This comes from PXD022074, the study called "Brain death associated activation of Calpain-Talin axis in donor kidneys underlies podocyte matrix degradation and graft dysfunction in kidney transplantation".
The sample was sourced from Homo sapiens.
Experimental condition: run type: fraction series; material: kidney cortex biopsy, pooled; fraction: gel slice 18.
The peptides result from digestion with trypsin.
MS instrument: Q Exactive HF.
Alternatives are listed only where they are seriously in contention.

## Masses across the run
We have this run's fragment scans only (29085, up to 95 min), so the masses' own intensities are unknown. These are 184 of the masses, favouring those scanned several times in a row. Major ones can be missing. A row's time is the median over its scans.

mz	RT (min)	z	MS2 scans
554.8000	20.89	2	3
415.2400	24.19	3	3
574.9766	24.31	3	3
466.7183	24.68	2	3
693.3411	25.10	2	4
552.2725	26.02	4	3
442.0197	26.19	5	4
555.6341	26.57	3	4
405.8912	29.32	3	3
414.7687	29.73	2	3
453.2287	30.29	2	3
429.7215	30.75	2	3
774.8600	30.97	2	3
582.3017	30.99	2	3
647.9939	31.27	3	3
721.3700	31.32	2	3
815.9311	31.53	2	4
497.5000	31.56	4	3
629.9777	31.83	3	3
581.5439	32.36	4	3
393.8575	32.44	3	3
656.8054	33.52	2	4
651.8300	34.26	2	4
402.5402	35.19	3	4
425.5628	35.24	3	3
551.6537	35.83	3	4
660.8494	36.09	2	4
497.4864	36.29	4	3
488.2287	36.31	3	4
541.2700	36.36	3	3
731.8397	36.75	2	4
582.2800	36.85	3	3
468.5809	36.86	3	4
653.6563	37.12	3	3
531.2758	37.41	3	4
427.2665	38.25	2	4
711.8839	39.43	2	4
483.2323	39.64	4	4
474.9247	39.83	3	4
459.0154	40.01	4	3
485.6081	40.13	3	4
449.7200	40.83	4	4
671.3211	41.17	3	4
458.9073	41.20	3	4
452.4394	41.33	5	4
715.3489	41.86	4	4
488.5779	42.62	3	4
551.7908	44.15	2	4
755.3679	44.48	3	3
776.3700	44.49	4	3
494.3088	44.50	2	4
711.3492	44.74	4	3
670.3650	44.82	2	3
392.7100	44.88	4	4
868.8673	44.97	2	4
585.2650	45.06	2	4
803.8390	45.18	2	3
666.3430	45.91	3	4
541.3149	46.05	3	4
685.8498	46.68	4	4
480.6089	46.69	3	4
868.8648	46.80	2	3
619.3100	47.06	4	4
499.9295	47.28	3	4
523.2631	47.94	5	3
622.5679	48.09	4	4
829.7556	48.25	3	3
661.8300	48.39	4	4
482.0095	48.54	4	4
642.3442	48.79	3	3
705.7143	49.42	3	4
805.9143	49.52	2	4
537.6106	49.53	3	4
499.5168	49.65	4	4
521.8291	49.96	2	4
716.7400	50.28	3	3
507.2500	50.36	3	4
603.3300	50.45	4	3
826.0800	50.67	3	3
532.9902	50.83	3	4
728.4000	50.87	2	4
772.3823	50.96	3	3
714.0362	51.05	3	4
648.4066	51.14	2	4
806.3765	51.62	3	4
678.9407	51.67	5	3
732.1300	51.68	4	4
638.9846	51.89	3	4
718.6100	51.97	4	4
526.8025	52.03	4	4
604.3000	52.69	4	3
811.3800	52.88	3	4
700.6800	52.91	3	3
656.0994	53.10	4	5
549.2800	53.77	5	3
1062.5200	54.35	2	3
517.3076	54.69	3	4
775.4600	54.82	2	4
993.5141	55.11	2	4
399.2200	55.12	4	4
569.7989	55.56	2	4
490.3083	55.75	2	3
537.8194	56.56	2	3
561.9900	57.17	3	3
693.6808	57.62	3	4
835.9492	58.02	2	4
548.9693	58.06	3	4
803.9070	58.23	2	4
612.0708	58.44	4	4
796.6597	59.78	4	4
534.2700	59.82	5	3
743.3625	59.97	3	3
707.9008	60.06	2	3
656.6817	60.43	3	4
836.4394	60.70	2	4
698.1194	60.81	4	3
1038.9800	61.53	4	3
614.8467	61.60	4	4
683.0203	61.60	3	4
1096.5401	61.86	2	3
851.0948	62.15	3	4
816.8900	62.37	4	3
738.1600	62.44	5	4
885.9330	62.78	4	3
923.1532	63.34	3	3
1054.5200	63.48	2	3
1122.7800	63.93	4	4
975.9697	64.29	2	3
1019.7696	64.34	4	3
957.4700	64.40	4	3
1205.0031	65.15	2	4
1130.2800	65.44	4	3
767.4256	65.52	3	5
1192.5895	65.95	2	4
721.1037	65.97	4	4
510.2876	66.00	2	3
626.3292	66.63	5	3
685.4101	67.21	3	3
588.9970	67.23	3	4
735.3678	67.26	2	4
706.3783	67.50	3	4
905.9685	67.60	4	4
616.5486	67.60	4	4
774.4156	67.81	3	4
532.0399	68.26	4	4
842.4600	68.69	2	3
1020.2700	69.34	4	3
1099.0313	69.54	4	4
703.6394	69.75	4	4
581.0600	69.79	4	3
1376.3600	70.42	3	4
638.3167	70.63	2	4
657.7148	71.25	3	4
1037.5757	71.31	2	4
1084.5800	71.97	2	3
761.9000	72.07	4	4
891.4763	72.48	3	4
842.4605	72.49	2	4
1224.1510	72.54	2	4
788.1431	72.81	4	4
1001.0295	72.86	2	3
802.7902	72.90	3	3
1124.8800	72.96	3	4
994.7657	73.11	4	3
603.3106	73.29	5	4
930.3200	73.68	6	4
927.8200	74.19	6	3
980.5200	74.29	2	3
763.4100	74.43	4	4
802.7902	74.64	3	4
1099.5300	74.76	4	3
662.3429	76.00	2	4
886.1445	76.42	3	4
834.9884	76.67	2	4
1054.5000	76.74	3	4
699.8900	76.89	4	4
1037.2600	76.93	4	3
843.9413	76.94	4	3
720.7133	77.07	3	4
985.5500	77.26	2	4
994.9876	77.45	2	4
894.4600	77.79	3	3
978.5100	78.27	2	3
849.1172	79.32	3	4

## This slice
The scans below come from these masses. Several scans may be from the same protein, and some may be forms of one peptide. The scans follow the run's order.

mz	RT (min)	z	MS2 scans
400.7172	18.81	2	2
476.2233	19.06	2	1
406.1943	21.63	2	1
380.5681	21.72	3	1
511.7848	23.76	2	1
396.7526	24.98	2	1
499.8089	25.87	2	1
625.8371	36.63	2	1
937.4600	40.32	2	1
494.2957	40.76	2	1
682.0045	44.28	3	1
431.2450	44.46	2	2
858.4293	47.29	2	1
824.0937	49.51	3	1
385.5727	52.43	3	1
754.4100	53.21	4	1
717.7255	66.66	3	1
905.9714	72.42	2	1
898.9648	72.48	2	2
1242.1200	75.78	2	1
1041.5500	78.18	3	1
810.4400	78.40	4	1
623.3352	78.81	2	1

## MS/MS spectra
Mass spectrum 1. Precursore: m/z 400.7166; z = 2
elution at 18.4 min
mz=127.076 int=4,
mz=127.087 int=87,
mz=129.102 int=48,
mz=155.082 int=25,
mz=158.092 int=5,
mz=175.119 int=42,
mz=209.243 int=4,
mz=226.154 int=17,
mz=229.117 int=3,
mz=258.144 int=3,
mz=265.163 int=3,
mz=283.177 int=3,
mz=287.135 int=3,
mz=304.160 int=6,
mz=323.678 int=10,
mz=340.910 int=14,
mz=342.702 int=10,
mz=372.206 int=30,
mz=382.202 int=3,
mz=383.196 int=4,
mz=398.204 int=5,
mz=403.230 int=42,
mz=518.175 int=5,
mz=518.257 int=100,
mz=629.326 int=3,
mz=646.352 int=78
Best candidate: GPKDVER
Chance of being right: 99%
Assignments:
mz=127.076 int=4 (?),
mz=127.087 int=87 (a2),
mz=129.102 int=48 (?),
mz=155.082 int=25 (b2),
mz=158.092 int=5 (y1-NH3),
mz=175.119 int=42 (y1),
mz=209.243 int=4 (?),
mz=226.154 int=17 (int(PK)),
mz=229.117 int=3 (int(VE)),
mz=258.144 int=3 (?),
mz=265.163 int=3 (b3-H2O),
mz=283.177 int=3 (b3),
mz=287.135 int=3 (y2-NH3),
mz=304.160 int=6 (y2),
mz=323.678 int=10 (y5^2),
mz=340.910 int=14 (?),
mz=342.702 int=10 (?),
mz=372.206 int=30 (y6^2),
mz=382.202 int=3 (?),
mz=383.196 int=4 (?),
mz=398.204 int=5 (b4),
mz=403.230 int=42 (y3),
mz=518.175 int=5 (?),
mz=518.257 int=100 (y4),
mz=629.326 int=3 (y5-NH3),
mz=646.352 int=78 (y5)

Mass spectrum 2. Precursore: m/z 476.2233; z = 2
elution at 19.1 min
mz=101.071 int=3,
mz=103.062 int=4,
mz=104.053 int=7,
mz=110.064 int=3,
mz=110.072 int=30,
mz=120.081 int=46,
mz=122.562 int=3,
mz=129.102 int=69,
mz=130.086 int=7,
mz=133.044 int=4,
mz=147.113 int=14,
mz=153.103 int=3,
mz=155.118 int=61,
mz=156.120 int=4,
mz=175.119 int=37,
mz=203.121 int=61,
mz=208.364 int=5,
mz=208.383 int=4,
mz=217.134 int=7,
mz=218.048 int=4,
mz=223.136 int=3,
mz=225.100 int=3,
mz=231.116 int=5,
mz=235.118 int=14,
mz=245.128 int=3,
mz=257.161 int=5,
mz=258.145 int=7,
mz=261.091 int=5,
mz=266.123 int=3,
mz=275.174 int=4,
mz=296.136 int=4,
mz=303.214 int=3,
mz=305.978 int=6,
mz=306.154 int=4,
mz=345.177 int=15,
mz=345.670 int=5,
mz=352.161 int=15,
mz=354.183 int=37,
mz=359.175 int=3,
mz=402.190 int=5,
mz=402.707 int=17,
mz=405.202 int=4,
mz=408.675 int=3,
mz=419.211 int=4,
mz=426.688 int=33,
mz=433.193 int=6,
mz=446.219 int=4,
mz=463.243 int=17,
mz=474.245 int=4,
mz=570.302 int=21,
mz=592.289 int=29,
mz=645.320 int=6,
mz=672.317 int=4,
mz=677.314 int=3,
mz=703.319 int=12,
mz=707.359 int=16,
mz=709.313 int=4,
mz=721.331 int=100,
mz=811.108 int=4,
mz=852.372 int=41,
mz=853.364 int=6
Best candidate: VMEEC(+57.02)KR
Chance of being right: 99%
Assignments:
mz=101.071 int=3 (?),
mz=103.062 int=4 (?),
mz=104.053 int=7 (M immonium),
mz=110.064 int=3 (?),
mz=110.072 int=30 (?),
mz=120.081 int=46 (?),
mz=122.562 int=3 (?),
mz=129.102 int=69 (?),
mz=130.086 int=7 (?),
mz=133.044 int=4 (C(cam) immonium),
mz=147.113 int=14 (?),
mz=153.103 int=3 (?),
mz=155.118 int=61 (?),
mz=156.120 int=4 (?),
mz=175.119 int=37 (y1),
mz=203.121 int=61 (a2),
mz=208.364 int=5 (?),
mz=208.383 int=4 (?),
mz=217.134 int=7 (?),
mz=218.048 int=4 (?),
mz=223.136 int=3 (?),
mz=225.100 int=3 (?),
mz=231.116 int=5 (b2),
mz=235.118 int=14 (?),
mz=245.128 int=3 (?),
mz=257.161 int=5 (?),
mz=258.145 int=7 (?),
mz=261.091 int=5 (int(ME)),
mz=266.123 int=3 (?),
mz=275.174 int=4 (?),
mz=296.136 int=4 (?),
mz=303.214 int=3 (y2),
mz=305.978 int=6 (?),
mz=306.154 int=4 (?),
mz=345.177 int=15 (?),
mz=345.670 int=5 (?),
mz=352.161 int=15 (y5-H2O^2),
mz=354.183 int=37 (?),
mz=359.175 int=3 (?),
mz=402.190 int=5 (?),
mz=402.707 int=17 (?),
mz=405.202 int=4 (?),
mz=408.675 int=3 (?),
mz=419.211 int=4 (?),
mz=426.688 int=33 (y6^2),
mz=433.193 int=6 (?),
mz=446.219 int=4 (y3-NH3),
mz=463.243 int=17 (y3),
mz=474.245 int=4 (?),
mz=570.302 int=21 (?),
mz=592.289 int=29 (y4),
mz=645.320 int=6 (?),
mz=672.317 int=4 (?),
mz=677.314 int=3 (?),
mz=703.319 int=12 (y5-H2O),
mz=707.359 int=16 (?),
mz=709.313 int=4 (?),
mz=721.331 int=100 (y5),
mz=811.108 int=4 (?),
mz=852.372 int=41 (y6),
mz=853.364 int=6 (?)

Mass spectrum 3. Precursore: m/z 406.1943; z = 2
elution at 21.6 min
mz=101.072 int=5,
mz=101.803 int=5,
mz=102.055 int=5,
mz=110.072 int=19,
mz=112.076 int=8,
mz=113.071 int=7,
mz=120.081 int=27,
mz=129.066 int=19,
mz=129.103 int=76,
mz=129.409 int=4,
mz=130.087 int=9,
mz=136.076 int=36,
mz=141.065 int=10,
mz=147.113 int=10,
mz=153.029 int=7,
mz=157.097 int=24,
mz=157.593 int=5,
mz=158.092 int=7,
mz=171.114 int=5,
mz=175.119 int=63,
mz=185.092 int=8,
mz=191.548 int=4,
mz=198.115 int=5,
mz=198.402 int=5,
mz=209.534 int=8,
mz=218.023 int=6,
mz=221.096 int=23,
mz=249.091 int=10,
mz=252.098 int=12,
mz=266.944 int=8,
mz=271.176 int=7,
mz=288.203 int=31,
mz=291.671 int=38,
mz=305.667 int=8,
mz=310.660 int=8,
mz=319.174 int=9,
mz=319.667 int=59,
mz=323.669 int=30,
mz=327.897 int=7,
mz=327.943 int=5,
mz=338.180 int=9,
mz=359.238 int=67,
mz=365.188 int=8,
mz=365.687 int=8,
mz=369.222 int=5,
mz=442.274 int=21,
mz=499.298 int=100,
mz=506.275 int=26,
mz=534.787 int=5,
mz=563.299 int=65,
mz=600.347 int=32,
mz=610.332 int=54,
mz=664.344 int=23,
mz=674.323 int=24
Best candidate: M(+15.99)TGM(+15.99)ALR
Chance of being right: 99%
Assignments:
mz=101.072 int=5 (?),
mz=101.803 int=5 (?),
mz=102.055 int=5 (?),
mz=110.072 int=19 (?),
mz=112.076 int=8 (?),
mz=113.071 int=7 (?),
mz=120.081 int=27 (?),
mz=129.066 int=19 (?),
mz=129.103 int=76 (?),
mz=129.409 int=4 (?),
mz=130.087 int=9 (?),
mz=136.076 int=36 (?),
mz=141.065 int=10 (?),
mz=147.113 int=10 (?),
mz=153.029 int=7 (?),
mz=157.097 int=24 (?),
mz=157.593 int=5 (?),
mz=158.092 int=7 (y1-NH3),
mz=171.114 int=5 (?),
mz=175.119 int=63 (y1),
mz=185.092 int=8 (b2-CH4SO),
mz=191.548 int=4 (?),
mz=198.115 int=5 (?),
mz=198.402 int=5 (?),
mz=209.534 int=8 (?),
mz=218.023 int=6 (?),
mz=221.096 int=23 (a2),
mz=249.091 int=10 (b2),
mz=252.098 int=12 (?),
mz=266.944 int=8 (?),
mz=271.176 int=7 (y2-NH3),
mz=288.203 int=31 (y2),
mz=291.671 int=38 (?),
mz=305.667 int=8 (?),
mz=310.660 int=8 (?),
mz=319.174 int=9 (?),
mz=319.667 int=59 (?),
mz=323.669 int=30 (y6-H2O^2),
mz=327.897 int=7 (?),
mz=327.943 int=5 (?),
mz=338.180 int=9 (?),
mz=359.238 int=67 (y3),
mz=365.188 int=8 (?),
mz=365.687 int=8 (?),
mz=369.222 int=5 (?),
mz=442.274 int=21 (y4-CH4SO),
mz=499.298 int=100 (y5-CH4SO),
mz=506.275 int=26 (y4),
mz=534.787 int=5 (?),
mz=563.299 int=65 (y5),
mz=600.347 int=32 (y6-CH4SO),
mz=610.332 int=54 (?),
mz=664.344 int=23 (y6),
mz=674.323 int=24 (?)

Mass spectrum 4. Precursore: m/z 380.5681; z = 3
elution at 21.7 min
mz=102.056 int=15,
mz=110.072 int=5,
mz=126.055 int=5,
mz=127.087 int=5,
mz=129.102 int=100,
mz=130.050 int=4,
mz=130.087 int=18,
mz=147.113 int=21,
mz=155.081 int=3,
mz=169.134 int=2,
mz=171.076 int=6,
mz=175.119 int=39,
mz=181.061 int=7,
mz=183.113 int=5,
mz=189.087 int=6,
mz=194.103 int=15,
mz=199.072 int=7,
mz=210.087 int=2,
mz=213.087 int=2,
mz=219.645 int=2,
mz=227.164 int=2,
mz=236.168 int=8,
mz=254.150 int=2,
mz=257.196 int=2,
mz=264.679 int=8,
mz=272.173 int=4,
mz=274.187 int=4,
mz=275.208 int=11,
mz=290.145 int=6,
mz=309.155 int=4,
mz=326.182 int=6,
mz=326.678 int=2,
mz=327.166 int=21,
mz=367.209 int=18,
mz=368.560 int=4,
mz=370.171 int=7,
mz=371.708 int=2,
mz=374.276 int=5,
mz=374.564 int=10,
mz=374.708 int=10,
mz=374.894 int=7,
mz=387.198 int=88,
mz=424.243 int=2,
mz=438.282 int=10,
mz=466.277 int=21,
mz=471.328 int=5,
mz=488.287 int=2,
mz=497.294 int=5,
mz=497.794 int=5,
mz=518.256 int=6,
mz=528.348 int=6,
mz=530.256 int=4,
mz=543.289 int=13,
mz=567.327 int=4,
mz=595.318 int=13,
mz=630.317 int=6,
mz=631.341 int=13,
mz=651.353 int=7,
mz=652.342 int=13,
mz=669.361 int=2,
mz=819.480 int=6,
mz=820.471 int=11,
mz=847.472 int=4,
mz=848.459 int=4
Best candidate: QVRVEGPVKK
Chance of being right: 99%
Assignments:
mz=102.056 int=15 (E immonium),
mz=110.072 int=5 (?),
mz=126.055 int=5 (?),
mz=127.087 int=5 (?),
mz=129.102 int=100 (y1-H2O),
mz=130.050 int=4 (?),
mz=130.087 int=18 (y1-NH3),
mz=147.113 int=21 (y1),
mz=155.081 int=3 (?),
mz=169.134 int=2 (?),
mz=171.076 int=6 (?),
mz=175.119 int=39 (?),
mz=181.061 int=7 (?),
mz=183.113 int=5 (?),
mz=189.087 int=6 (?),
mz=194.103 int=15 (?),
mz=199.072 int=7 (?),
mz=210.087 int=2 (?),
mz=213.087 int=2 (?),
mz=219.645 int=2 (?),
mz=227.164 int=2 (?),
mz=236.168 int=8 (y4^2),
mz=254.150 int=2 (int(GPV)),
mz=257.196 int=2 (y2-H2O),
mz=264.679 int=8 (y5^2),
mz=272.173 int=4 (?),
mz=274.187 int=4 (?),
mz=275.208 int=11 (y2),
mz=290.145 int=6 (?),
mz=309.155 int=4 (?),
mz=326.182 int=6 (b6-H2O^2),
mz=326.678 int=2 (b6-NH3^2),
mz=327.166 int=21 (?),
mz=367.209 int=18 (b3-NH3),
mz=368.560 int=4 (?),
mz=370.171 int=7 (?),
mz=371.708 int=2 (?),
mz=374.276 int=5 (y3),
mz=374.564 int=10 (prec-H2O^3),
mz=374.708 int=10 (b7-H2O^2),
mz=374.894 int=7 (prec-NH3^3),
mz=387.198 int=88 (?),
mz=424.243 int=2 (b8-H2O^2),
mz=438.282 int=10 (?),
mz=466.277 int=21 (b4-NH3),
mz=471.328 int=5 (y4),
mz=488.287 int=2 (b9-H2O^2),
mz=497.294 int=5 (b9^2),
mz=497.794 int=5 (b9^2 13C),
mz=518.256 int=6 (?),
mz=528.348 int=6 (y5),
mz=530.256 int=4 (?),
mz=543.289 int=13 (?),
mz=567.327 int=4 (?),
mz=595.318 int=13 (b5-NH3),
mz=630.317 int=6 (?),
mz=631.341 int=13 (?),
mz=651.353 int=7 (b6-H2O),
mz=652.342 int=13 (b6-NH3),
mz=669.361 int=2 (b6),
mz=819.480 int=6 (?),
mz=820.471 int=11 (?),
mz=847.472 int=4 (b8-H2O),
mz=848.459 int=4 (b8-NH3)

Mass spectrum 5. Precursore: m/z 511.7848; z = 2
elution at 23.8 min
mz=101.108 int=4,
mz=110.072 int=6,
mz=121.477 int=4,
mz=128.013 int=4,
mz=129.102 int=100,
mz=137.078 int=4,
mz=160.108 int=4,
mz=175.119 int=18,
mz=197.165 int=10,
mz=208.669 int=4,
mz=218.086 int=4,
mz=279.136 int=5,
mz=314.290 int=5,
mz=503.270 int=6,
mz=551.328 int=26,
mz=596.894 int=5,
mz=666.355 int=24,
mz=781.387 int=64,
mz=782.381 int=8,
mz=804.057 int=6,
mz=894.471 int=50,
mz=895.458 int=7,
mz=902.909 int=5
Best candidate: KLDDTKFR
Chance of being right: 99%
Assignments:
mz=101.108 int=4 (a1),
mz=110.072 int=6 (?),
mz=121.477 int=4 (?),
mz=128.013 int=4 (?),
mz=129.102 int=100 (?),
mz=137.078 int=4 (?),
mz=160.108 int=4 (?),
mz=175.119 int=18 (y1),
mz=197.165 int=10 (?),
mz=208.669 int=4 (?),
mz=218.086 int=4 (?),
mz=279.136 int=5 (?),
mz=314.290 int=5 (?),
mz=503.270 int=6 (prec-NH3^2),
mz=551.328 int=26 (y4),
mz=596.894 int=5 (?),
mz=666.355 int=24 (y5),
mz=781.387 int=64 (y6),
mz=782.381 int=8 (?),
mz=804.057 int=6 (?),
mz=894.471 int=50 (y7),
mz=895.458 int=7 (?),
mz=902.909 int=5 (?)

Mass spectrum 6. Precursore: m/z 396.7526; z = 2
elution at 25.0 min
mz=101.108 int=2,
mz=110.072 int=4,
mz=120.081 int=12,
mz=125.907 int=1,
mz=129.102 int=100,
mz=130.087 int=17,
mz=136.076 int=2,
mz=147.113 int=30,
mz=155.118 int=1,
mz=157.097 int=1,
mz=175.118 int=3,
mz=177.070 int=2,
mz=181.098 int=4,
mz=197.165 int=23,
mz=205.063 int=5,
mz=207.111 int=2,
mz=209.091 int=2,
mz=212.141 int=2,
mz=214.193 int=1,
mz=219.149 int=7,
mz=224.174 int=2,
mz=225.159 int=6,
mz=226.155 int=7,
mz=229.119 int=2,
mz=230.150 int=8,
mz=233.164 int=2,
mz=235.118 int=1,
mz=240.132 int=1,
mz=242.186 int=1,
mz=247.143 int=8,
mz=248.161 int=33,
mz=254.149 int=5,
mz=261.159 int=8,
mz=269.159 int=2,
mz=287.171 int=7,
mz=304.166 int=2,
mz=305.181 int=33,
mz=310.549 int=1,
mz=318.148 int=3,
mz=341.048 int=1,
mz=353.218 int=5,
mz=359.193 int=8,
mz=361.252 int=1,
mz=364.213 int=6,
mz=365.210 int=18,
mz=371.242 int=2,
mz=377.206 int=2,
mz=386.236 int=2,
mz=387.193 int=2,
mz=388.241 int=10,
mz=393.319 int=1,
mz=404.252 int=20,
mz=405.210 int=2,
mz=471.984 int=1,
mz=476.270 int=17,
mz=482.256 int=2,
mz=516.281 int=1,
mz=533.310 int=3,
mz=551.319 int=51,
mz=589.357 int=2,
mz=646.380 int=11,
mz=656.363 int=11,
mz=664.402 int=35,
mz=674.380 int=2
Best candidate: KIFVGTK
Chance of being right: 99%
Assignments:
mz=101.108 int=2 (a1),
mz=110.072 int=4 (?),
mz=120.081 int=12 (F immonium),
mz=125.907 int=1 (?),
mz=129.102 int=100 (y1-H2O),
mz=130.087 int=17 (y1-NH3),
mz=136.076 int=2 (?),
mz=147.113 int=30 (y1),
mz=155.118 int=1 (?),
mz=157.097 int=1 (int(VG)),
mz=175.118 int=3 (?),
mz=177.070 int=2 (?),
mz=181.098 int=4 (?),
mz=197.165 int=23 (?),
mz=205.063 int=5 (?),
mz=207.111 int=2 (?),
mz=209.091 int=2 (?),
mz=212.141 int=2 (?),
mz=214.193 int=1 (a2),
mz=219.149 int=7 (int(FV-CO)),
mz=224.174 int=2 (b2-H2O),
mz=225.159 int=6 (b2-NH3),
mz=226.155 int=7 (?),
mz=229.119 int=2 (?),
mz=230.150 int=8 (y2-H2O),
mz=233.164 int=2 (int(IF-CO)),
mz=235.118 int=1 (?),
mz=240.132 int=1 (?),
mz=242.186 int=1 (b2),
mz=247.143 int=8 (int(FV)),
mz=248.161 int=33 (y2),
mz=254.149 int=5 (?),
mz=261.159 int=8 (int(IF)),
mz=269.159 int=2 (?),
mz=287.171 int=7 (y3-H2O),
mz=304.166 int=2 (int(FVG)),
mz=305.181 int=33 (y3),
mz=310.549 int=1 (?),
mz=318.148 int=3 (?),
mz=341.048 int=1 (?),
mz=353.218 int=5 (?),
mz=359.193 int=8 (?),
mz=361.252 int=1 (?),
mz=364.213 int=6 (?),
mz=365.210 int=18 (?),
mz=371.242 int=2 (b3-H2O),
mz=377.206 int=2 (?),
mz=386.236 int=2 (y4-H2O),
mz=387.193 int=2 (?),
mz=388.241 int=10 (prec-NH3^2),
mz=393.319 int=1 (?),
mz=404.252 int=20 (y4),
mz=405.210 int=2 (?),
mz=471.984 int=1 (?),
mz=476.270 int=17 (?),
mz=482.256 int=2 (?),
mz=516.281 int=1 (?),
mz=533.310 int=3 (y5-H2O),
mz=551.319 int=51 (y5),
mz=589.357 int=2 (?),
mz=646.380 int=11 (?),
mz=656.363 int=11 (?),
mz=664.402 int=35 (y6),
mz=674.380 int=2 (?)
Likely interfering peptide: M(+15.99)GLVETK (2+), giving 205.063 [b2], 318.148 [b3], 377.206 [y3], 476.270 [y4], 589.357 [y5], 646.380 [y6]

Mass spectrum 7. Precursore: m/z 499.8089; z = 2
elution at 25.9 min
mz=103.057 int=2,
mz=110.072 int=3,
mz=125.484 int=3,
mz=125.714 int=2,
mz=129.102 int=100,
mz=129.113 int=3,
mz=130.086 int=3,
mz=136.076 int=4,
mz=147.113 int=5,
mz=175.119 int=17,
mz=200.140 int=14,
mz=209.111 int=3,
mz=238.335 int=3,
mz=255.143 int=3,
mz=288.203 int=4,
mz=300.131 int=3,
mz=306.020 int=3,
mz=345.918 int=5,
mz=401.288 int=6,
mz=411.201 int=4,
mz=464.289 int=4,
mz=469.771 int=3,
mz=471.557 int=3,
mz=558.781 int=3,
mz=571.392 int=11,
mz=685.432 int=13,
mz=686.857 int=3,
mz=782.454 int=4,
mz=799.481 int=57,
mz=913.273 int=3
Best candidate: AKNNAVLLR
Chance of being right: 99%
Assignments:
mz=103.057 int=2 (?),
mz=110.072 int=3 (?),
mz=125.484 int=3 (?),
mz=125.714 int=2 (?),
mz=129.102 int=100 (?),
mz=129.113 int=3 (R immonium),
mz=130.086 int=3 (?),
mz=136.076 int=4 (?),
mz=147.113 int=5 (?),
mz=175.119 int=17 (y1),
mz=200.140 int=14 (b2),
mz=209.111 int=3 (?),
mz=238.335 int=3 (?),
mz=255.143 int=3 (?),
mz=288.203 int=4 (y2),
mz=300.131 int=3 (int(NNA)),
mz=306.020 int=3 (?),
mz=345.918 int=5 (?),
mz=401.288 int=6 (y3),
mz=411.201 int=4 (b4-NH3),
mz=464.289 int=4 (y8^2),
mz=469.771 int=3 (?),
mz=471.557 int=3 (?),
mz=558.781 int=3 (?),
mz=571.392 int=11 (y5),
mz=685.432 int=13 (y6),
mz=686.857 int=3 (?),
mz=782.454 int=4 (y7-NH3),
mz=799.481 int=57 (y7),
mz=913.273 int=3 (?)

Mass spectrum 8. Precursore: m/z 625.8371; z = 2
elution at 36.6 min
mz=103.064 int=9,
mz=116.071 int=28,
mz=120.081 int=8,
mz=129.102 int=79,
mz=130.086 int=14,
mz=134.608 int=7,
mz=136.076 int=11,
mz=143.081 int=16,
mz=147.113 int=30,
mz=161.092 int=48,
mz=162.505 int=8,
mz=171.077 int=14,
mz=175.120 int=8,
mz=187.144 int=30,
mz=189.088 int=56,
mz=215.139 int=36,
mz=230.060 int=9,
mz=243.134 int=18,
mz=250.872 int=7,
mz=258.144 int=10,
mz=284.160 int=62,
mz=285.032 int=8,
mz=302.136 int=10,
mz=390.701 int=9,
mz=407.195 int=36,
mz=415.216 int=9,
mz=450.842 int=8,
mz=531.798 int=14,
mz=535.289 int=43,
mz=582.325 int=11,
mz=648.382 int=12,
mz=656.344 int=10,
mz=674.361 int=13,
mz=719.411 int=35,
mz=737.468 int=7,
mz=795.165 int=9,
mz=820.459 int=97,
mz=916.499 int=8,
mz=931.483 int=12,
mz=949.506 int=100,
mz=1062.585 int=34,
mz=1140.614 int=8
Best candidate: STIETALKMEK
Chance of being right: 99%
Assignments:
mz=103.064 int=9 (?),
mz=116.071 int=28 (?),
mz=120.081 int=8 (?),
mz=129.102 int=79 (y1-H2O),
mz=130.086 int=14 (y1-NH3),
mz=134.608 int=7 (?),
mz=136.076 int=11 (?),
mz=143.081 int=16 (?),
mz=147.113 int=30 (y1),
mz=161.092 int=48 (a2),
mz=162.505 int=8 (?),
mz=171.077 int=14 (b2-H2O),
mz=175.120 int=8 (?),
mz=187.144 int=30 (int(TI-CO)),
mz=189.088 int=56 (b2),
mz=215.139 int=36 (int(TI)),
mz=230.060 int=9 (?),
mz=243.134 int=18 (int(IE)),
mz=250.872 int=7 (?),
mz=258.144 int=10 (y2-H2O),
mz=284.160 int=62 (b3-H2O),
mz=285.032 int=8 (?),
mz=302.136 int=10 (int(ETA)),
mz=390.701 int=9 (?),
mz=407.195 int=36 (y3),
mz=415.216 int=9 (int(IETA)),
mz=450.842 int=8 (?),
mz=531.798 int=14 (y9^2),
mz=535.289 int=43 (y4),
mz=582.325 int=11 (y10^2),
mz=648.382 int=12 (y5),
mz=656.344 int=10 (?),
mz=674.361 int=13 (?),
mz=719.411 int=35 (y6),
mz=737.468 int=7 (?),
mz=795.165 int=9 (?),
mz=820.459 int=97 (y7),
mz=916.499 int=8 (?),
mz=931.483 int=12 (y8-H2O),
mz=949.506 int=100 (y8),
mz=1062.585 int=34 (y9),
mz=1140.614 int=8 (?)

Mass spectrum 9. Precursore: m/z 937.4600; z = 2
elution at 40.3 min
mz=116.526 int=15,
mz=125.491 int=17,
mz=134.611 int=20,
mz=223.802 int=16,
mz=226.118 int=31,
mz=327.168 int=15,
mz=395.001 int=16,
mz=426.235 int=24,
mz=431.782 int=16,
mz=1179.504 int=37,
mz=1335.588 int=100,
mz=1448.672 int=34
Best candidate: TPQVIGVMQSQNSSAGNR
Chance of being right: 60%
Assignments:
mz=116.526 int=15 (?),
mz=125.491 int=17 (?),
mz=134.611 int=20 (?),
mz=223.802 int=16 (?),
mz=226.118 int=31 (int(PQ)),
mz=327.168 int=15 (b3),
mz=395.001 int=16 (?),
mz=426.235 int=24 (b4),
mz=431.782 int=16 (?),
mz=1179.504 int=37 (y11),
mz=1335.588 int=100 (y13),
mz=1448.672 int=34 (y14)

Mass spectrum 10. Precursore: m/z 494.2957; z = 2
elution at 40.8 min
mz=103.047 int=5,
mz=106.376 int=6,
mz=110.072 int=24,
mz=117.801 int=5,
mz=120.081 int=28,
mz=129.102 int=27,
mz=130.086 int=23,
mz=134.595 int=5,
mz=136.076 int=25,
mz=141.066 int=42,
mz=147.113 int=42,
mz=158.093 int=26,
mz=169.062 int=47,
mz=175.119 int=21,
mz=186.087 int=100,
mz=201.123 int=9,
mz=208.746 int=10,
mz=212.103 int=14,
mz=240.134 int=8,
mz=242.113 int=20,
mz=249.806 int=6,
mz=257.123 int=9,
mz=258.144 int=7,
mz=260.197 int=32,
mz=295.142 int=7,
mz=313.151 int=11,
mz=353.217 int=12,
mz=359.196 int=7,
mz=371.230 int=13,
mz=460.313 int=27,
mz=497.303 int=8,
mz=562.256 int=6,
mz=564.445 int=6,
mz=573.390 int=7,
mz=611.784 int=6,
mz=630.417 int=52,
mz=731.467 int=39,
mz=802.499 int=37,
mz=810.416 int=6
Best candidate: ANATGISLIK
Chance of being right: 99%
Assignments:
mz=103.047 int=5 (?),
mz=106.376 int=6 (?),
mz=110.072 int=24 (?),
mz=117.801 int=5 (?),
mz=120.081 int=28 (?),
mz=129.102 int=27 (y1-H2O),
mz=130.086 int=23 (y1-NH3),
mz=134.595 int=5 (?),
mz=136.076 int=25 (?),
mz=141.066 int=42 (?),
mz=147.113 int=42 (y1),
mz=158.093 int=26 (a2),
mz=169.062 int=47 (b2-NH3),
mz=175.119 int=21 (?),
mz=186.087 int=100 (b2),
mz=201.123 int=9 (int(IS)),
mz=208.746 int=10 (?),
mz=212.103 int=14 (?),
mz=240.134 int=8 (int(GIS-H2O)),
mz=242.113 int=20 (?),
mz=249.806 int=6 (?),
mz=257.123 int=9 (b3),
mz=258.144 int=7 (int(GIS)),
mz=260.197 int=32 (y2),
mz=295.142 int=7 (?),
mz=313.151 int=11 (?),
mz=353.217 int=12 (?),
mz=359.196 int=7 (?),
mz=371.230 int=13 (int(GISL)),
mz=460.313 int=27 (y4),
mz=497.303 int=8 (?),
mz=562.256 int=6 (?),
mz=564.445 int=6 (?),
mz=573.390 int=7 (y5),
mz=611.784 int=6 (?),
mz=630.417 int=52 (y6),
mz=731.467 int=39 (y7),
mz=802.499 int=37 (y8),
mz=810.416 int=6 (?)

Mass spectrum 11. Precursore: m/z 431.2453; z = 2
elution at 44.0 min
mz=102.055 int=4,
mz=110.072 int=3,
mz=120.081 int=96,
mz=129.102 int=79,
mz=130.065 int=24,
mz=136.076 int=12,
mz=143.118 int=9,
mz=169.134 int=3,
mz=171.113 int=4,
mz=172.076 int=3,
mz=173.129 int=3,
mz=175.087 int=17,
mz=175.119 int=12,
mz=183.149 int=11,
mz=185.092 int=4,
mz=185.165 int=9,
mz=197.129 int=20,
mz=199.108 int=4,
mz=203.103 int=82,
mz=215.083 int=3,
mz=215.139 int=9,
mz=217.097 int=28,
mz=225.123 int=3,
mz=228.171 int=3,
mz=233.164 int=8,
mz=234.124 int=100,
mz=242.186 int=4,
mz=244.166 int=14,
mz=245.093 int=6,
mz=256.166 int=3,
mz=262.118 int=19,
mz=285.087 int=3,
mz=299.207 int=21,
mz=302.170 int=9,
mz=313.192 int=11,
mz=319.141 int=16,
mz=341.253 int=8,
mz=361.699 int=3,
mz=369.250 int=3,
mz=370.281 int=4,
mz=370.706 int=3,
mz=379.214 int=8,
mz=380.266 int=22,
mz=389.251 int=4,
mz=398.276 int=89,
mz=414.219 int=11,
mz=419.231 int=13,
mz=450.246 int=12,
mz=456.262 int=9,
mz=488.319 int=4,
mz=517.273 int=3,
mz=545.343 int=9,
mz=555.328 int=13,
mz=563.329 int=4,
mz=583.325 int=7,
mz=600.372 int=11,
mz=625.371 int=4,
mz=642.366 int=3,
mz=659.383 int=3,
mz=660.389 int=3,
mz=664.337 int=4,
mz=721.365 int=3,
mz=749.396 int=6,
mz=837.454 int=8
Best candidate: NFGIKVPS
Chance of being right: 90%
Assignments:
mz=102.055 int=4 (?),
mz=110.072 int=3 (?),
mz=120.081 int=96 (F immonium),
mz=129.102 int=79 (?),
mz=130.065 int=24 (?),
mz=136.076 int=12 (?),
mz=143.118 int=9 (?),
mz=169.134 int=3 (?),
mz=171.113 int=4 (?),
mz=172.076 int=3 (?),
mz=173.129 int=3 (?),
mz=175.087 int=17 (?),
mz=175.119 int=12 (?),
mz=183.149 int=11 (?),
mz=185.092 int=4 (y2-H2O),
mz=185.165 int=9 (?),
mz=197.129 int=20 (?),
mz=199.108 int=4 (?),
mz=203.103 int=82 (y2),
mz=215.083 int=3 (?),
mz=215.139 int=9 (?),
mz=217.097 int=28 (?),
mz=225.123 int=3 (?),
mz=228.171 int=3 (?),
mz=233.164 int=8 (?),
mz=234.124 int=100 (a2),
mz=242.186 int=4 (?),
mz=244.166 int=14 (?),
mz=245.093 int=6 (b2-NH3),
mz=256.166 int=3 (?),
mz=262.118 int=19 (b2),
mz=285.087 int=3 (?),
mz=299.207 int=21 (int(GIK)),
mz=302.170 int=9 (y3),
mz=313.192 int=11 (?),
mz=319.141 int=16 (b3),
mz=341.253 int=8 (int(IKV)),
mz=361.699 int=3 (?),
mz=369.250 int=3 (?),
mz=370.281 int=4 (?),
mz=370.706 int=3 (?),
mz=379.214 int=8 (?),
mz=380.266 int=22 (?),
mz=389.251 int=4 (?),
mz=398.276 int=89 (int(GIKV)),
mz=414.219 int=11 (?),
mz=419.231 int=13 (?),
mz=450.246 int=12 (?),
mz=456.262 int=9 (?),
mz=488.319 int=4 (?),
mz=517.273 int=3 (?),
mz=545.343 int=9 (?),
mz=555.328 int=13 (?),
mz=563.329 int=4 (?),
mz=583.325 int=7 (?),
mz=600.372 int=11 (y6),
mz=625.371 int=4 (?),
mz=642.366 int=3 (b6-NH3),
mz=659.383 int=3 (b6),
mz=660.389 int=3 (?),
mz=664.337 int=4 (?),
mz=721.365 int=3 (?),
mz=749.396 int=6 (?),
mz=837.454 int=8 (?)

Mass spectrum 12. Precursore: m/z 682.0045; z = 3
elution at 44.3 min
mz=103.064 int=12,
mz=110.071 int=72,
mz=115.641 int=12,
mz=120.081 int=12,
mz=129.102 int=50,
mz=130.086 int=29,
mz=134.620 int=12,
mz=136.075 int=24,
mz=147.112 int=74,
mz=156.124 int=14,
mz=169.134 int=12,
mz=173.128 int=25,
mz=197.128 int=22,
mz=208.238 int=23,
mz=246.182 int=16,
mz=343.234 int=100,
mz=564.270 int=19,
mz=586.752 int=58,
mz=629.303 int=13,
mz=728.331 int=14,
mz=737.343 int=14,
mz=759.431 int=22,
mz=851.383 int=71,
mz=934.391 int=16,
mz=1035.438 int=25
Best candidate: GDREAFEETHLTSLDPVK
Chance of being right: 90%
Assignments:
mz=103.064 int=12 (?),
mz=110.071 int=72 (H immonium),
mz=115.641 int=12 (?),
mz=120.081 int=12 (F immonium),
mz=129.102 int=50 (y1-H2O),
mz=130.086 int=29 (y1-NH3),
mz=134.620 int=12 (?),
mz=136.075 int=24 (?),
mz=147.112 int=74 (y1),
mz=156.124 int=14 (?),
mz=169.134 int=12 (int(PV-CO)),
mz=173.128 int=25 (?),
mz=197.128 int=22 (int(PV)),
mz=208.238 int=23 (?),
mz=246.182 int=16 (y2),
mz=343.234 int=100 (y3),
mz=564.270 int=19 (?),
mz=586.752 int=58 (b10^2),
mz=629.303 int=13 (?),
mz=728.331 int=14 (b13-H2O^2),
mz=737.343 int=14 (b13^2),
mz=759.431 int=22 (y7),
mz=851.383 int=71 (b15^2),
mz=934.391 int=16 (b8),
mz=1035.438 int=25 (b9)

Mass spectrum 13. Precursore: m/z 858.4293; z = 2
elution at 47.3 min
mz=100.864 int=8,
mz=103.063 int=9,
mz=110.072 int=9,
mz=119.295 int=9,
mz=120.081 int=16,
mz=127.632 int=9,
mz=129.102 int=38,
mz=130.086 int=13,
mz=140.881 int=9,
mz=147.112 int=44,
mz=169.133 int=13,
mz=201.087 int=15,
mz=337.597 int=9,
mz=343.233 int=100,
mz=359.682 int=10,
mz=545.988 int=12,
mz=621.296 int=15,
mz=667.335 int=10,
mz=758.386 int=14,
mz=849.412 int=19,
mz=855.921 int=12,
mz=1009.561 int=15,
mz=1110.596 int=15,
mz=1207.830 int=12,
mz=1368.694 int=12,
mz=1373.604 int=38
Best candidate: EAFEETHLTSLDPVK
Chance of being right: 90%
Assignments:
mz=100.864 int=8 (?),
mz=103.063 int=9 (?),
mz=110.072 int=9 (H immonium),
mz=119.295 int=9 (?),
mz=120.081 int=16 (F immonium),
mz=127.632 int=9 (?),
mz=129.102 int=38 (y1-H2O),
mz=130.086 int=13 (y1-NH3),
mz=140.881 int=9 (?),
mz=147.112 int=44 (y1),
mz=169.133 int=13 (?),
mz=201.087 int=15 (b2),
mz=337.597 int=9 (?),
mz=343.233 int=100 (y3),
mz=359.682 int=10 (?),
mz=545.988 int=12 (?),
mz=621.296 int=15 (?),
mz=667.335 int=10 (?),
mz=758.386 int=14 (y13^2),
mz=849.412 int=19 (prec-H2O^2),
mz=855.921 int=12 (?),
mz=1009.561 int=15 (y9),
mz=1110.596 int=15 (y10),
mz=1207.830 int=12 (?),
mz=1368.694 int=12 (y12),
mz=1373.604 int=38 (b12)

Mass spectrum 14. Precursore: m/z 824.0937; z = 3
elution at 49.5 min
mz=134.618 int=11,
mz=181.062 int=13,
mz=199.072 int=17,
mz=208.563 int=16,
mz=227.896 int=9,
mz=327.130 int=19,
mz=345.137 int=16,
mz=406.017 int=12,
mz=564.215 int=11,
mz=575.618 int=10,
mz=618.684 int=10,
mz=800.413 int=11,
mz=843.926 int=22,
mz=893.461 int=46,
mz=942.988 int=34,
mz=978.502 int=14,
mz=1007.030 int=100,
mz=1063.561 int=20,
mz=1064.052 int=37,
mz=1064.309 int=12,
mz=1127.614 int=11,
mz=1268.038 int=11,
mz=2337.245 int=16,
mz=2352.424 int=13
Best candidate: NETIARR(+14.02)LWDVSC(+57.02)DLLGLPID
Chance of being right: 10%
Lower-ranked matches: NETIAR(+14.02)RLWDVSC(+57.02)DLLGLPID [10%]; NETIARRLWD(+14.02)VSC(+57.02)DLLGLPID [10%]; NETIARRLWDVSC(+57.02)D(+14.02)LLGLPID [10%]
Assignments, assuming the first:
mz=134.618 int=11 (?),
mz=181.062 int=13 (?),
mz=199.072 int=17 (?),
mz=208.563 int=16 (?),
mz=227.896 int=9 (?),
mz=327.130 int=19 (b3-H2O),
mz=345.137 int=16 (b3),
mz=406.017 int=12 (?),
mz=564.215 int=11 (?),
mz=575.618 int=10 (?),
mz=618.684 int=10 (?),
mz=800.413 int=11 (?),
mz=843.926 int=22 (?),
mz=893.461 int=46 (y15^2),
mz=942.988 int=34 (?),
mz=978.502 int=14 (?),
mz=1007.030 int=100 (y17^2),
mz=1063.561 int=20 (y18^2),
mz=1064.052 int=37 (b18^2),
mz=1064.309 int=12 (?),
mz=1127.614 int=11 (?),
mz=1268.038 int=11 (?),
mz=2337.245 int=16 (b20),
mz=2352.424 int=13 (?)

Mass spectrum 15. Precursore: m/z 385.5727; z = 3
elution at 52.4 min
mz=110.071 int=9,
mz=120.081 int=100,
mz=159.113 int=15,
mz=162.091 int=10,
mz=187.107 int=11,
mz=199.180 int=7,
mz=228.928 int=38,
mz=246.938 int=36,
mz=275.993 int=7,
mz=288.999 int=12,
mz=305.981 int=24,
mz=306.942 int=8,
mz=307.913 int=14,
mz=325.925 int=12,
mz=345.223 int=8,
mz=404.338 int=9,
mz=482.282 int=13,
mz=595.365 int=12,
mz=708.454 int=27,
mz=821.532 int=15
Best candidate: FSVLLLHGIR
Chance of being right: 99%
Assignments:
mz=110.071 int=9 (H immonium),
mz=120.081 int=100 (F immonium),
mz=159.113 int=15 (int(SV-CO)),
mz=162.091 int=10 (?),
mz=187.107 int=11 (int(SV)),
mz=199.180 int=7 (?),
mz=228.928 int=38 (?),
mz=246.938 int=36 (?),
mz=275.993 int=7 (?),
mz=288.999 int=12 (?),
mz=305.981 int=24 (?),
mz=306.942 int=8 (?),
mz=307.913 int=14 (?),
mz=325.925 int=12 (?),
mz=345.223 int=8 (y3),
mz=404.338 int=9 (?),
mz=482.282 int=13 (y4),
mz=595.365 int=12 (y5),
mz=708.454 int=27 (y6),
mz=821.532 int=15 (y7)

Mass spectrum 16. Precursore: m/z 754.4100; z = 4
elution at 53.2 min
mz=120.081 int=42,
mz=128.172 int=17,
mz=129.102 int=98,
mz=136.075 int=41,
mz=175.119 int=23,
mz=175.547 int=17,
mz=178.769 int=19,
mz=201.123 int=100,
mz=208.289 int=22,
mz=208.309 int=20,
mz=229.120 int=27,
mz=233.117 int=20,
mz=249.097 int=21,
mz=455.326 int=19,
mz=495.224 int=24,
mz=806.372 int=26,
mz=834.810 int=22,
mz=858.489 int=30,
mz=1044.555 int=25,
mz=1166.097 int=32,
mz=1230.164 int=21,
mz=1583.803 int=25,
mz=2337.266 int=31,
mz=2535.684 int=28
Best candidate: not identified

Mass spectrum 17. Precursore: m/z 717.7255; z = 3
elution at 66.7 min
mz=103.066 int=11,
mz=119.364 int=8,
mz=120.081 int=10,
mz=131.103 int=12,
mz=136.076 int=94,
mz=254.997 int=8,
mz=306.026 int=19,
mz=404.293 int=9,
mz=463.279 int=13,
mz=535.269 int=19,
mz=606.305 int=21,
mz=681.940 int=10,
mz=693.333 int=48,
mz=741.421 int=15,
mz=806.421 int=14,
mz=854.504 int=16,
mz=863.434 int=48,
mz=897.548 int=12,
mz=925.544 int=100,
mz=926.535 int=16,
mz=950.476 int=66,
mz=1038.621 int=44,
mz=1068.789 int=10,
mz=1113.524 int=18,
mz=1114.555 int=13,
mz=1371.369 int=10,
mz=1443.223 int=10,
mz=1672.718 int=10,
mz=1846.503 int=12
Best candidate: VVRTDGILALYSGLSASLC(+57.02)R
Chance of being right: 99%
Assignments:
mz=103.066 int=11 (?),
mz=119.364 int=8 (?),
mz=120.081 int=10 (?),
mz=131.103 int=12 (?),
mz=136.076 int=94 (Y immonium),
mz=254.997 int=8 (?),
mz=306.026 int=19 (?),
mz=404.293 int=9 (?),
mz=463.279 int=13 (b9^2),
mz=535.269 int=19 (y4),
mz=606.305 int=21 (y5),
mz=681.940 int=10 (?),
mz=693.333 int=48 (y6),
mz=741.421 int=15 (b7),
mz=806.421 int=14 (y7),
mz=854.504 int=16 (b8),
mz=863.434 int=48 (y8),
mz=897.548 int=12 (a9),
mz=925.544 int=100 (b9),
mz=926.535 int=16 (?),
mz=950.476 int=66 (y9),
mz=1038.621 int=44 (b10),
mz=1068.789 int=10 (?),
mz=1113.524 int=18 (y10),
mz=1114.555 int=13 (?),
mz=1371.369 int=10 (?),
mz=1443.223 int=10 (?),
mz=1672.718 int=10 (?),
mz=1846.503 int=12 (?)

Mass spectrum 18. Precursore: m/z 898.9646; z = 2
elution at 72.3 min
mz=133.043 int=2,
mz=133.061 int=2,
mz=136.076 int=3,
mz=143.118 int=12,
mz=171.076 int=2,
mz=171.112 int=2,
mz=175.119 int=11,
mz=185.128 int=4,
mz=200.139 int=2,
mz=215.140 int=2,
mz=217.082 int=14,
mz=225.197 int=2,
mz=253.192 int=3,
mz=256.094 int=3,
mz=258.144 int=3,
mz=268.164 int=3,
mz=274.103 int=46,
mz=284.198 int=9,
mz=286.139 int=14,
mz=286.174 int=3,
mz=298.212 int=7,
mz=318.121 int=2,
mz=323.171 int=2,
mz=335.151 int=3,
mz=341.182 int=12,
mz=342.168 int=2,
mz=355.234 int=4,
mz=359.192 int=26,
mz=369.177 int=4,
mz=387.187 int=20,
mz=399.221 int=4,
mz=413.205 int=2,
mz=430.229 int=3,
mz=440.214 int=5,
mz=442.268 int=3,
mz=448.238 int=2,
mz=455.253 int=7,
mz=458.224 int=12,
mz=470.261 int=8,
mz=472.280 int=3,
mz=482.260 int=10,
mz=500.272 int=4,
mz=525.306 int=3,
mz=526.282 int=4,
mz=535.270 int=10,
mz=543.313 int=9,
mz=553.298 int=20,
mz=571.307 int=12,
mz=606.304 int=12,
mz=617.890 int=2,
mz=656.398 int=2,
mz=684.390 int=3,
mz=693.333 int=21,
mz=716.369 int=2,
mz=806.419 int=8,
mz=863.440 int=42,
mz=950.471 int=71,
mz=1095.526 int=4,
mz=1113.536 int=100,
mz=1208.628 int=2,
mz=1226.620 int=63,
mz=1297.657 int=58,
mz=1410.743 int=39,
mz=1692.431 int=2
Compared with scan 17, the neutral mass is about 354.24 Da lighter. The peaks in common include scan 17's y4, y5, y6, y7, y8, y9 and y10. Moved by the same mass: that scan's b7 to 387.187 (b4 here), b8 to 500.272 (b5 here), b9 to 571.307 (b6 here), b10 to 684.390 (b7 here).
Best candidate: TDGILALYSGLSASLC(+57.02)R
Chance of being right: 99%
Assignments:
mz=133.043 int=2 (C(cam) immonium),
mz=133.061 int=2 (?),
mz=136.076 int=3 (Y immonium),
mz=143.118 int=12 (int(GI-CO)),
mz=171.076 int=2 (?),
mz=171.112 int=2 (int(GI)),
mz=175.119 int=11 (y1),
mz=185.128 int=4 (int(LA)),
mz=200.139 int=2 (?),
mz=215.140 int=2 (?),
mz=217.082 int=14 (b2),
mz=225.197 int=2 (?),
mz=253.192 int=3 (?),
mz=256.094 int=3 (b3-H2O),
mz=258.144 int=3 (int(SGL)),
mz=268.164 int=3 (?),
mz=274.103 int=46 (b3),
mz=284.198 int=9 (int(GIL)),
mz=286.139 int=14 (int(DGI)),
mz=286.174 int=3 (?),
mz=298.212 int=7 (int(ILA)),
mz=318.121 int=2 (y2-NH3),
mz=323.171 int=2 (?),
mz=335.151 int=3 (y2),
mz=341.182 int=12 (?),
mz=342.168 int=2 (?),
mz=355.234 int=4 (int(GILA)),
mz=359.192 int=26 (a4),
mz=369.177 int=4 (b4-H2O),
mz=387.187 int=20 (b4),
mz=399.221 int=4 (int(DGIL)),
mz=413.205 int=2 (?),
mz=430.229 int=3 (?),
mz=440.214 int=5 (?),
mz=442.268 int=3 (?),
mz=448.238 int=2 (y3),
mz=455.253 int=7 (?),
mz=458.224 int=12 (?),
mz=470.261 int=8 (?),
mz=472.280 int=3 (a5),
mz=482.260 int=10 (b5-H2O),
mz=500.272 int=4 (b5),
mz=525.306 int=3 (?),
mz=526.282 int=4 (?),
mz=535.270 int=10 (y4),
mz=543.313 int=9 (a6),
mz=553.298 int=20 (b6-H2O),
mz=571.307 int=12 (b6),
mz=606.304 int=12 (y5),
mz=617.890 int=2 (?),
mz=656.398 int=2 (a7),
mz=684.390 int=3 (b7),
mz=693.333 int=21 (y6),
mz=716.369 int=2 (?),
mz=806.419 int=8 (y7),
mz=863.440 int=42 (y8),
mz=950.471 int=71 (y9),
mz=1095.526 int=4 (y10-H2O),
mz=1113.536 int=100 (y10),
mz=1208.628 int=2 (?),
mz=1226.620 int=63 (y11),
mz=1297.657 int=58 (y12),
mz=1410.743 int=39 (y13),
mz=1692.431 int=2 (?)

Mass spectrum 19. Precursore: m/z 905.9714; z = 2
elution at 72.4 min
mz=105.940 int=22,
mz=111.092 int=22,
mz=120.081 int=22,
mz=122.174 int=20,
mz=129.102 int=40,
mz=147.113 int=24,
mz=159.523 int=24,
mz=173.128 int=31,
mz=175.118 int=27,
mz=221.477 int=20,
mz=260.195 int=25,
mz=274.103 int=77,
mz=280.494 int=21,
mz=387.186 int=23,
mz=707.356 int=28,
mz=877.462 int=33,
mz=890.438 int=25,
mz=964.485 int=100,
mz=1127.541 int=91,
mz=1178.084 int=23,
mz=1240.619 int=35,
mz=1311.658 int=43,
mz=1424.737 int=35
Against scan 18, the neutral mass is about 14.01 Da heavier. The peaks in common include scan 18's b3, b4 and y1. Moved by the same mass: that scan's y6 to 707.356, y8 to 877.462, y9 to 964.485, y10 to 1127.541, y11 to 1240.619.
Best candidate: TDGILALYSGLSASLC(+71.04)R
Chance of being right: 70%
Assignments:
mz=105.940 int=22 (?),
mz=111.092 int=22 (?),
mz=120.081 int=22 (?),
mz=122.174 int=20 (?),
mz=129.102 int=40 (?),
mz=147.113 int=24 (?),
mz=159.523 int=24 (?),
mz=173.128 int=31 (?),
mz=175.118 int=27 (y1),
mz=221.477 int=20 (?),
mz=260.195 int=25 (?),
mz=274.103 int=77 (b3),
mz=280.494 int=21 (?),
mz=387.186 int=23 (b4),
mz=707.356 int=28 (y6),
mz=877.462 int=33 (y8),
mz=890.438 int=25 (?),
mz=964.485 int=100 (y9),
mz=1127.541 int=91 (y10),
mz=1178.084 int=23 (?),
mz=1240.619 int=35 (y11),
mz=1311.658 int=43 (y12),
mz=1424.737 int=35 (y13)

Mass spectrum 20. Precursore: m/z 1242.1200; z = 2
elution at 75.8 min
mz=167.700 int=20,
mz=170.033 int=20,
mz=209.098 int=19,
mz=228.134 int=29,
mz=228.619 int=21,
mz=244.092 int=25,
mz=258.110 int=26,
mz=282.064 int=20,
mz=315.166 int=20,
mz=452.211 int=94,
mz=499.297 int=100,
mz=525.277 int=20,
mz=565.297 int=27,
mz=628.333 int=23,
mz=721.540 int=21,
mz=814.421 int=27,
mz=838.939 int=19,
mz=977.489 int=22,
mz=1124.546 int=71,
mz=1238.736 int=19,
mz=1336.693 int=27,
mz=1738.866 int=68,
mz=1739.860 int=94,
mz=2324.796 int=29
Best candidate: GKELDSNPFASLVFYWEPLNR selected as M+1
Chance of being right: 60%
Lower-ranked matches: GKELDSN(+0.98)PFASLVFYWEPLNR [30%]
Assignments, assuming the first:
mz=167.700 int=20 (?),
mz=170.033 int=20 (?),
mz=209.098 int=19 (?),
mz=228.134 int=29 (int(LN)),
mz=228.619 int=21 (?),
mz=244.092 int=25 (?),
mz=258.110 int=26 (?),
mz=282.064 int=20 (?),
mz=315.166 int=20 (b3),
mz=452.211 int=94 (?),
mz=499.297 int=100 (y4),
mz=525.277 int=20 (?),
mz=565.297 int=27 (?),
mz=628.333 int=23 (y5),
mz=721.540 int=21 (?),
mz=814.421 int=27 (y6),
mz=838.939 int=19 (?),
mz=977.489 int=22 (y7),
mz=1124.546 int=71 (y8),
mz=1238.736 int=19 (?),
mz=1336.693 int=27 (y10),
mz=1738.866 int=68 (y14),
mz=1739.860 int=94 (y14 13C),
mz=2324.796 int=29 (?)

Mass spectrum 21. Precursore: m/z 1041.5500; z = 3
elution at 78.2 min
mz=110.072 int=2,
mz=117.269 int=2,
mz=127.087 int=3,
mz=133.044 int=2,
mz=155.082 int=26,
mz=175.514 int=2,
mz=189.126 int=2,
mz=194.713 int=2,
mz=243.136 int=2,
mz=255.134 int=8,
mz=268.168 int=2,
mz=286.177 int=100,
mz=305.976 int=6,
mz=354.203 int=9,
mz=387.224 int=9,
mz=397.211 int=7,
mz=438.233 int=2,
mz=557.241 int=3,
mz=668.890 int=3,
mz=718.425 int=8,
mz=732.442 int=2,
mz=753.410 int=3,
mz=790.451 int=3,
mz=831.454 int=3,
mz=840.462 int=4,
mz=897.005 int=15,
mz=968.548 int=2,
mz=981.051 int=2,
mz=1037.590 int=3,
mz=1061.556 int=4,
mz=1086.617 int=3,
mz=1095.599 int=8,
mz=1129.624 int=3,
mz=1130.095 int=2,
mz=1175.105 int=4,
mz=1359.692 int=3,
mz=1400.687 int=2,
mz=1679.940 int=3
Best candidate: no peptide assigned

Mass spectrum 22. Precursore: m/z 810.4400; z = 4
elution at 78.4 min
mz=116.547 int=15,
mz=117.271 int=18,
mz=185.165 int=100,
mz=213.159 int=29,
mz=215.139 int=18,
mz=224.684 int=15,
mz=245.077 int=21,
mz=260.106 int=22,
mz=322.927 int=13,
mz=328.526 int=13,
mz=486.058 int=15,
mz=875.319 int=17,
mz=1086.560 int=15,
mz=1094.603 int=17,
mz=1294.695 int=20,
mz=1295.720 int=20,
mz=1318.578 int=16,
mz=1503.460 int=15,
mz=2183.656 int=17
Best candidate: no reliable match

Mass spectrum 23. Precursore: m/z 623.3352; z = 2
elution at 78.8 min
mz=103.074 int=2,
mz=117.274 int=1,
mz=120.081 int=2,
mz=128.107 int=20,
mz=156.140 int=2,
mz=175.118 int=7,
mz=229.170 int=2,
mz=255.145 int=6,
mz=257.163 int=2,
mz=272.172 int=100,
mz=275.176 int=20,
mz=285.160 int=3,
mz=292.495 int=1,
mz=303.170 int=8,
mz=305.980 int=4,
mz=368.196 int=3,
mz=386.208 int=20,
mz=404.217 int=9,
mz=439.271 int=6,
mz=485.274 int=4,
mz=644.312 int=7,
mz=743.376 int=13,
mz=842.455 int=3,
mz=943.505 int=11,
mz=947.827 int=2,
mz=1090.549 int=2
Best candidate: (+26.02)-KDLNM(+15.99)VVSAAR
Chance of being right: 15%
Lower-ranked matches: ERGRELTTQR [10%]
Assignments, assuming the first:
mz=103.074 int=2 (?),
mz=117.274 int=1 (?),
mz=120.081 int=2 (?),
mz=128.107 int=20 (?),
mz=156.140 int=2 (?),
mz=175.118 int=7 (y1),
mz=229.170 int=2 (?),
mz=255.145 int=6 (?),
mz=257.163 int=2 (?),
mz=272.172 int=100 (?),
mz=275.176 int=20 (?),
mz=285.160 int=3 (?),
mz=292.495 int=1 (?),
mz=303.170 int=8 (?),
mz=305.980 int=4 (?),
mz=368.196 int=3 (?),
mz=386.208 int=20 (y4-H2O),
mz=404.217 int=9 (y4),
mz=439.271 int=6 (?),
mz=485.274 int=4 (y5-H2O),
mz=644.312 int=7 (b5),
mz=743.376 int=13 (b6),
mz=842.455 int=3 (b7),
mz=943.505 int=11 (?),
mz=947.827 int=2 (?),
mz=1090.549 int=2 (?)

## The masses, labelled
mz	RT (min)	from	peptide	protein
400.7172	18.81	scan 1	GPKDVER	TACO1
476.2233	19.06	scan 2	VMEEC(+57.02)KR	VAPB
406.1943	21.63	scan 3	M(+15.99)TGM(+15.99)ALR	SLC25A10
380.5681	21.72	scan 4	QVRVEGPVKK	PNPO
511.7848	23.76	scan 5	KLDDTKFR	SRSF9
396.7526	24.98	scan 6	KIFVGTK	RPS4X
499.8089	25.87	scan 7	AKNNAVLLR	ECI2
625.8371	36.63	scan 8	STIETALKMEK	TACO1
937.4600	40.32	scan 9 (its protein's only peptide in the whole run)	TPQVIGVMQSQNSSAGNR (uncertain)	CPSF4, if the peptide is right (rests on one peptide)
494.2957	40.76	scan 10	ANATGISLIK	GPD1
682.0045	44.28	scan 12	GDREAFEETHLTSLDPVK	PNPO
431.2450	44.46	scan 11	NFGIKVPS	SLC25A10
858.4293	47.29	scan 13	EAFEETHLTSLDPVK	PNPO
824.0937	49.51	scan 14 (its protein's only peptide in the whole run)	NETIARR(+14.02)LWDVSC(+57.02)DLLGLPID (only a guess)	RDH11, if the peptide is right (rests on one peptide)
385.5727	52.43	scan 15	FSVLLLHGIR	ABHD14B
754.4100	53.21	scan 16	unlabelled	-
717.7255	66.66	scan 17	VVRTDGILALYSGLSASLC(+57.02)R	SLC25A10
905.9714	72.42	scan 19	TDGILALYSGLSASLC(+71.04)R (uncertain)	SLC25A10, if the peptide is right
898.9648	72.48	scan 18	TDGILALYSGLSASLC(+57.02)R	SLC25A10
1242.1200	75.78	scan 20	GKELDSNPFASLVFYWEPLNR selected as M+1 (uncertain)	PNPO
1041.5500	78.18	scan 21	unlabelled	-
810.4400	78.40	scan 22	unlabelled	-
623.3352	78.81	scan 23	(+26.02)-KDLNM(+15.99)VVSAAR (only a guess)	TTN, if the peptide is right

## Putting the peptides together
- Scans 1 and 8: 2 peptides of Translational activator of cytochrome c oxidase 1 (TACO1, Q9BSH4). These scans cover residues 71-77 and 120-130 of its 297 residues.
- Scans 3, 11, 17 and 18: 4 peptides of Mitochondrial dicarboxylate carrier (SLC25A10, Q9UBX3). These scans cover residues 44-70 and 280-287 of its 287 residues. Scan 19 may belong here too.
- Scans 4, 12, 13 and 20: 4 peptides of Pyridoxine-5'-phosphate oxidase (PNPO, Q9NVS9). These scans cover residues 43-60 and 118-148 of its 261 residues.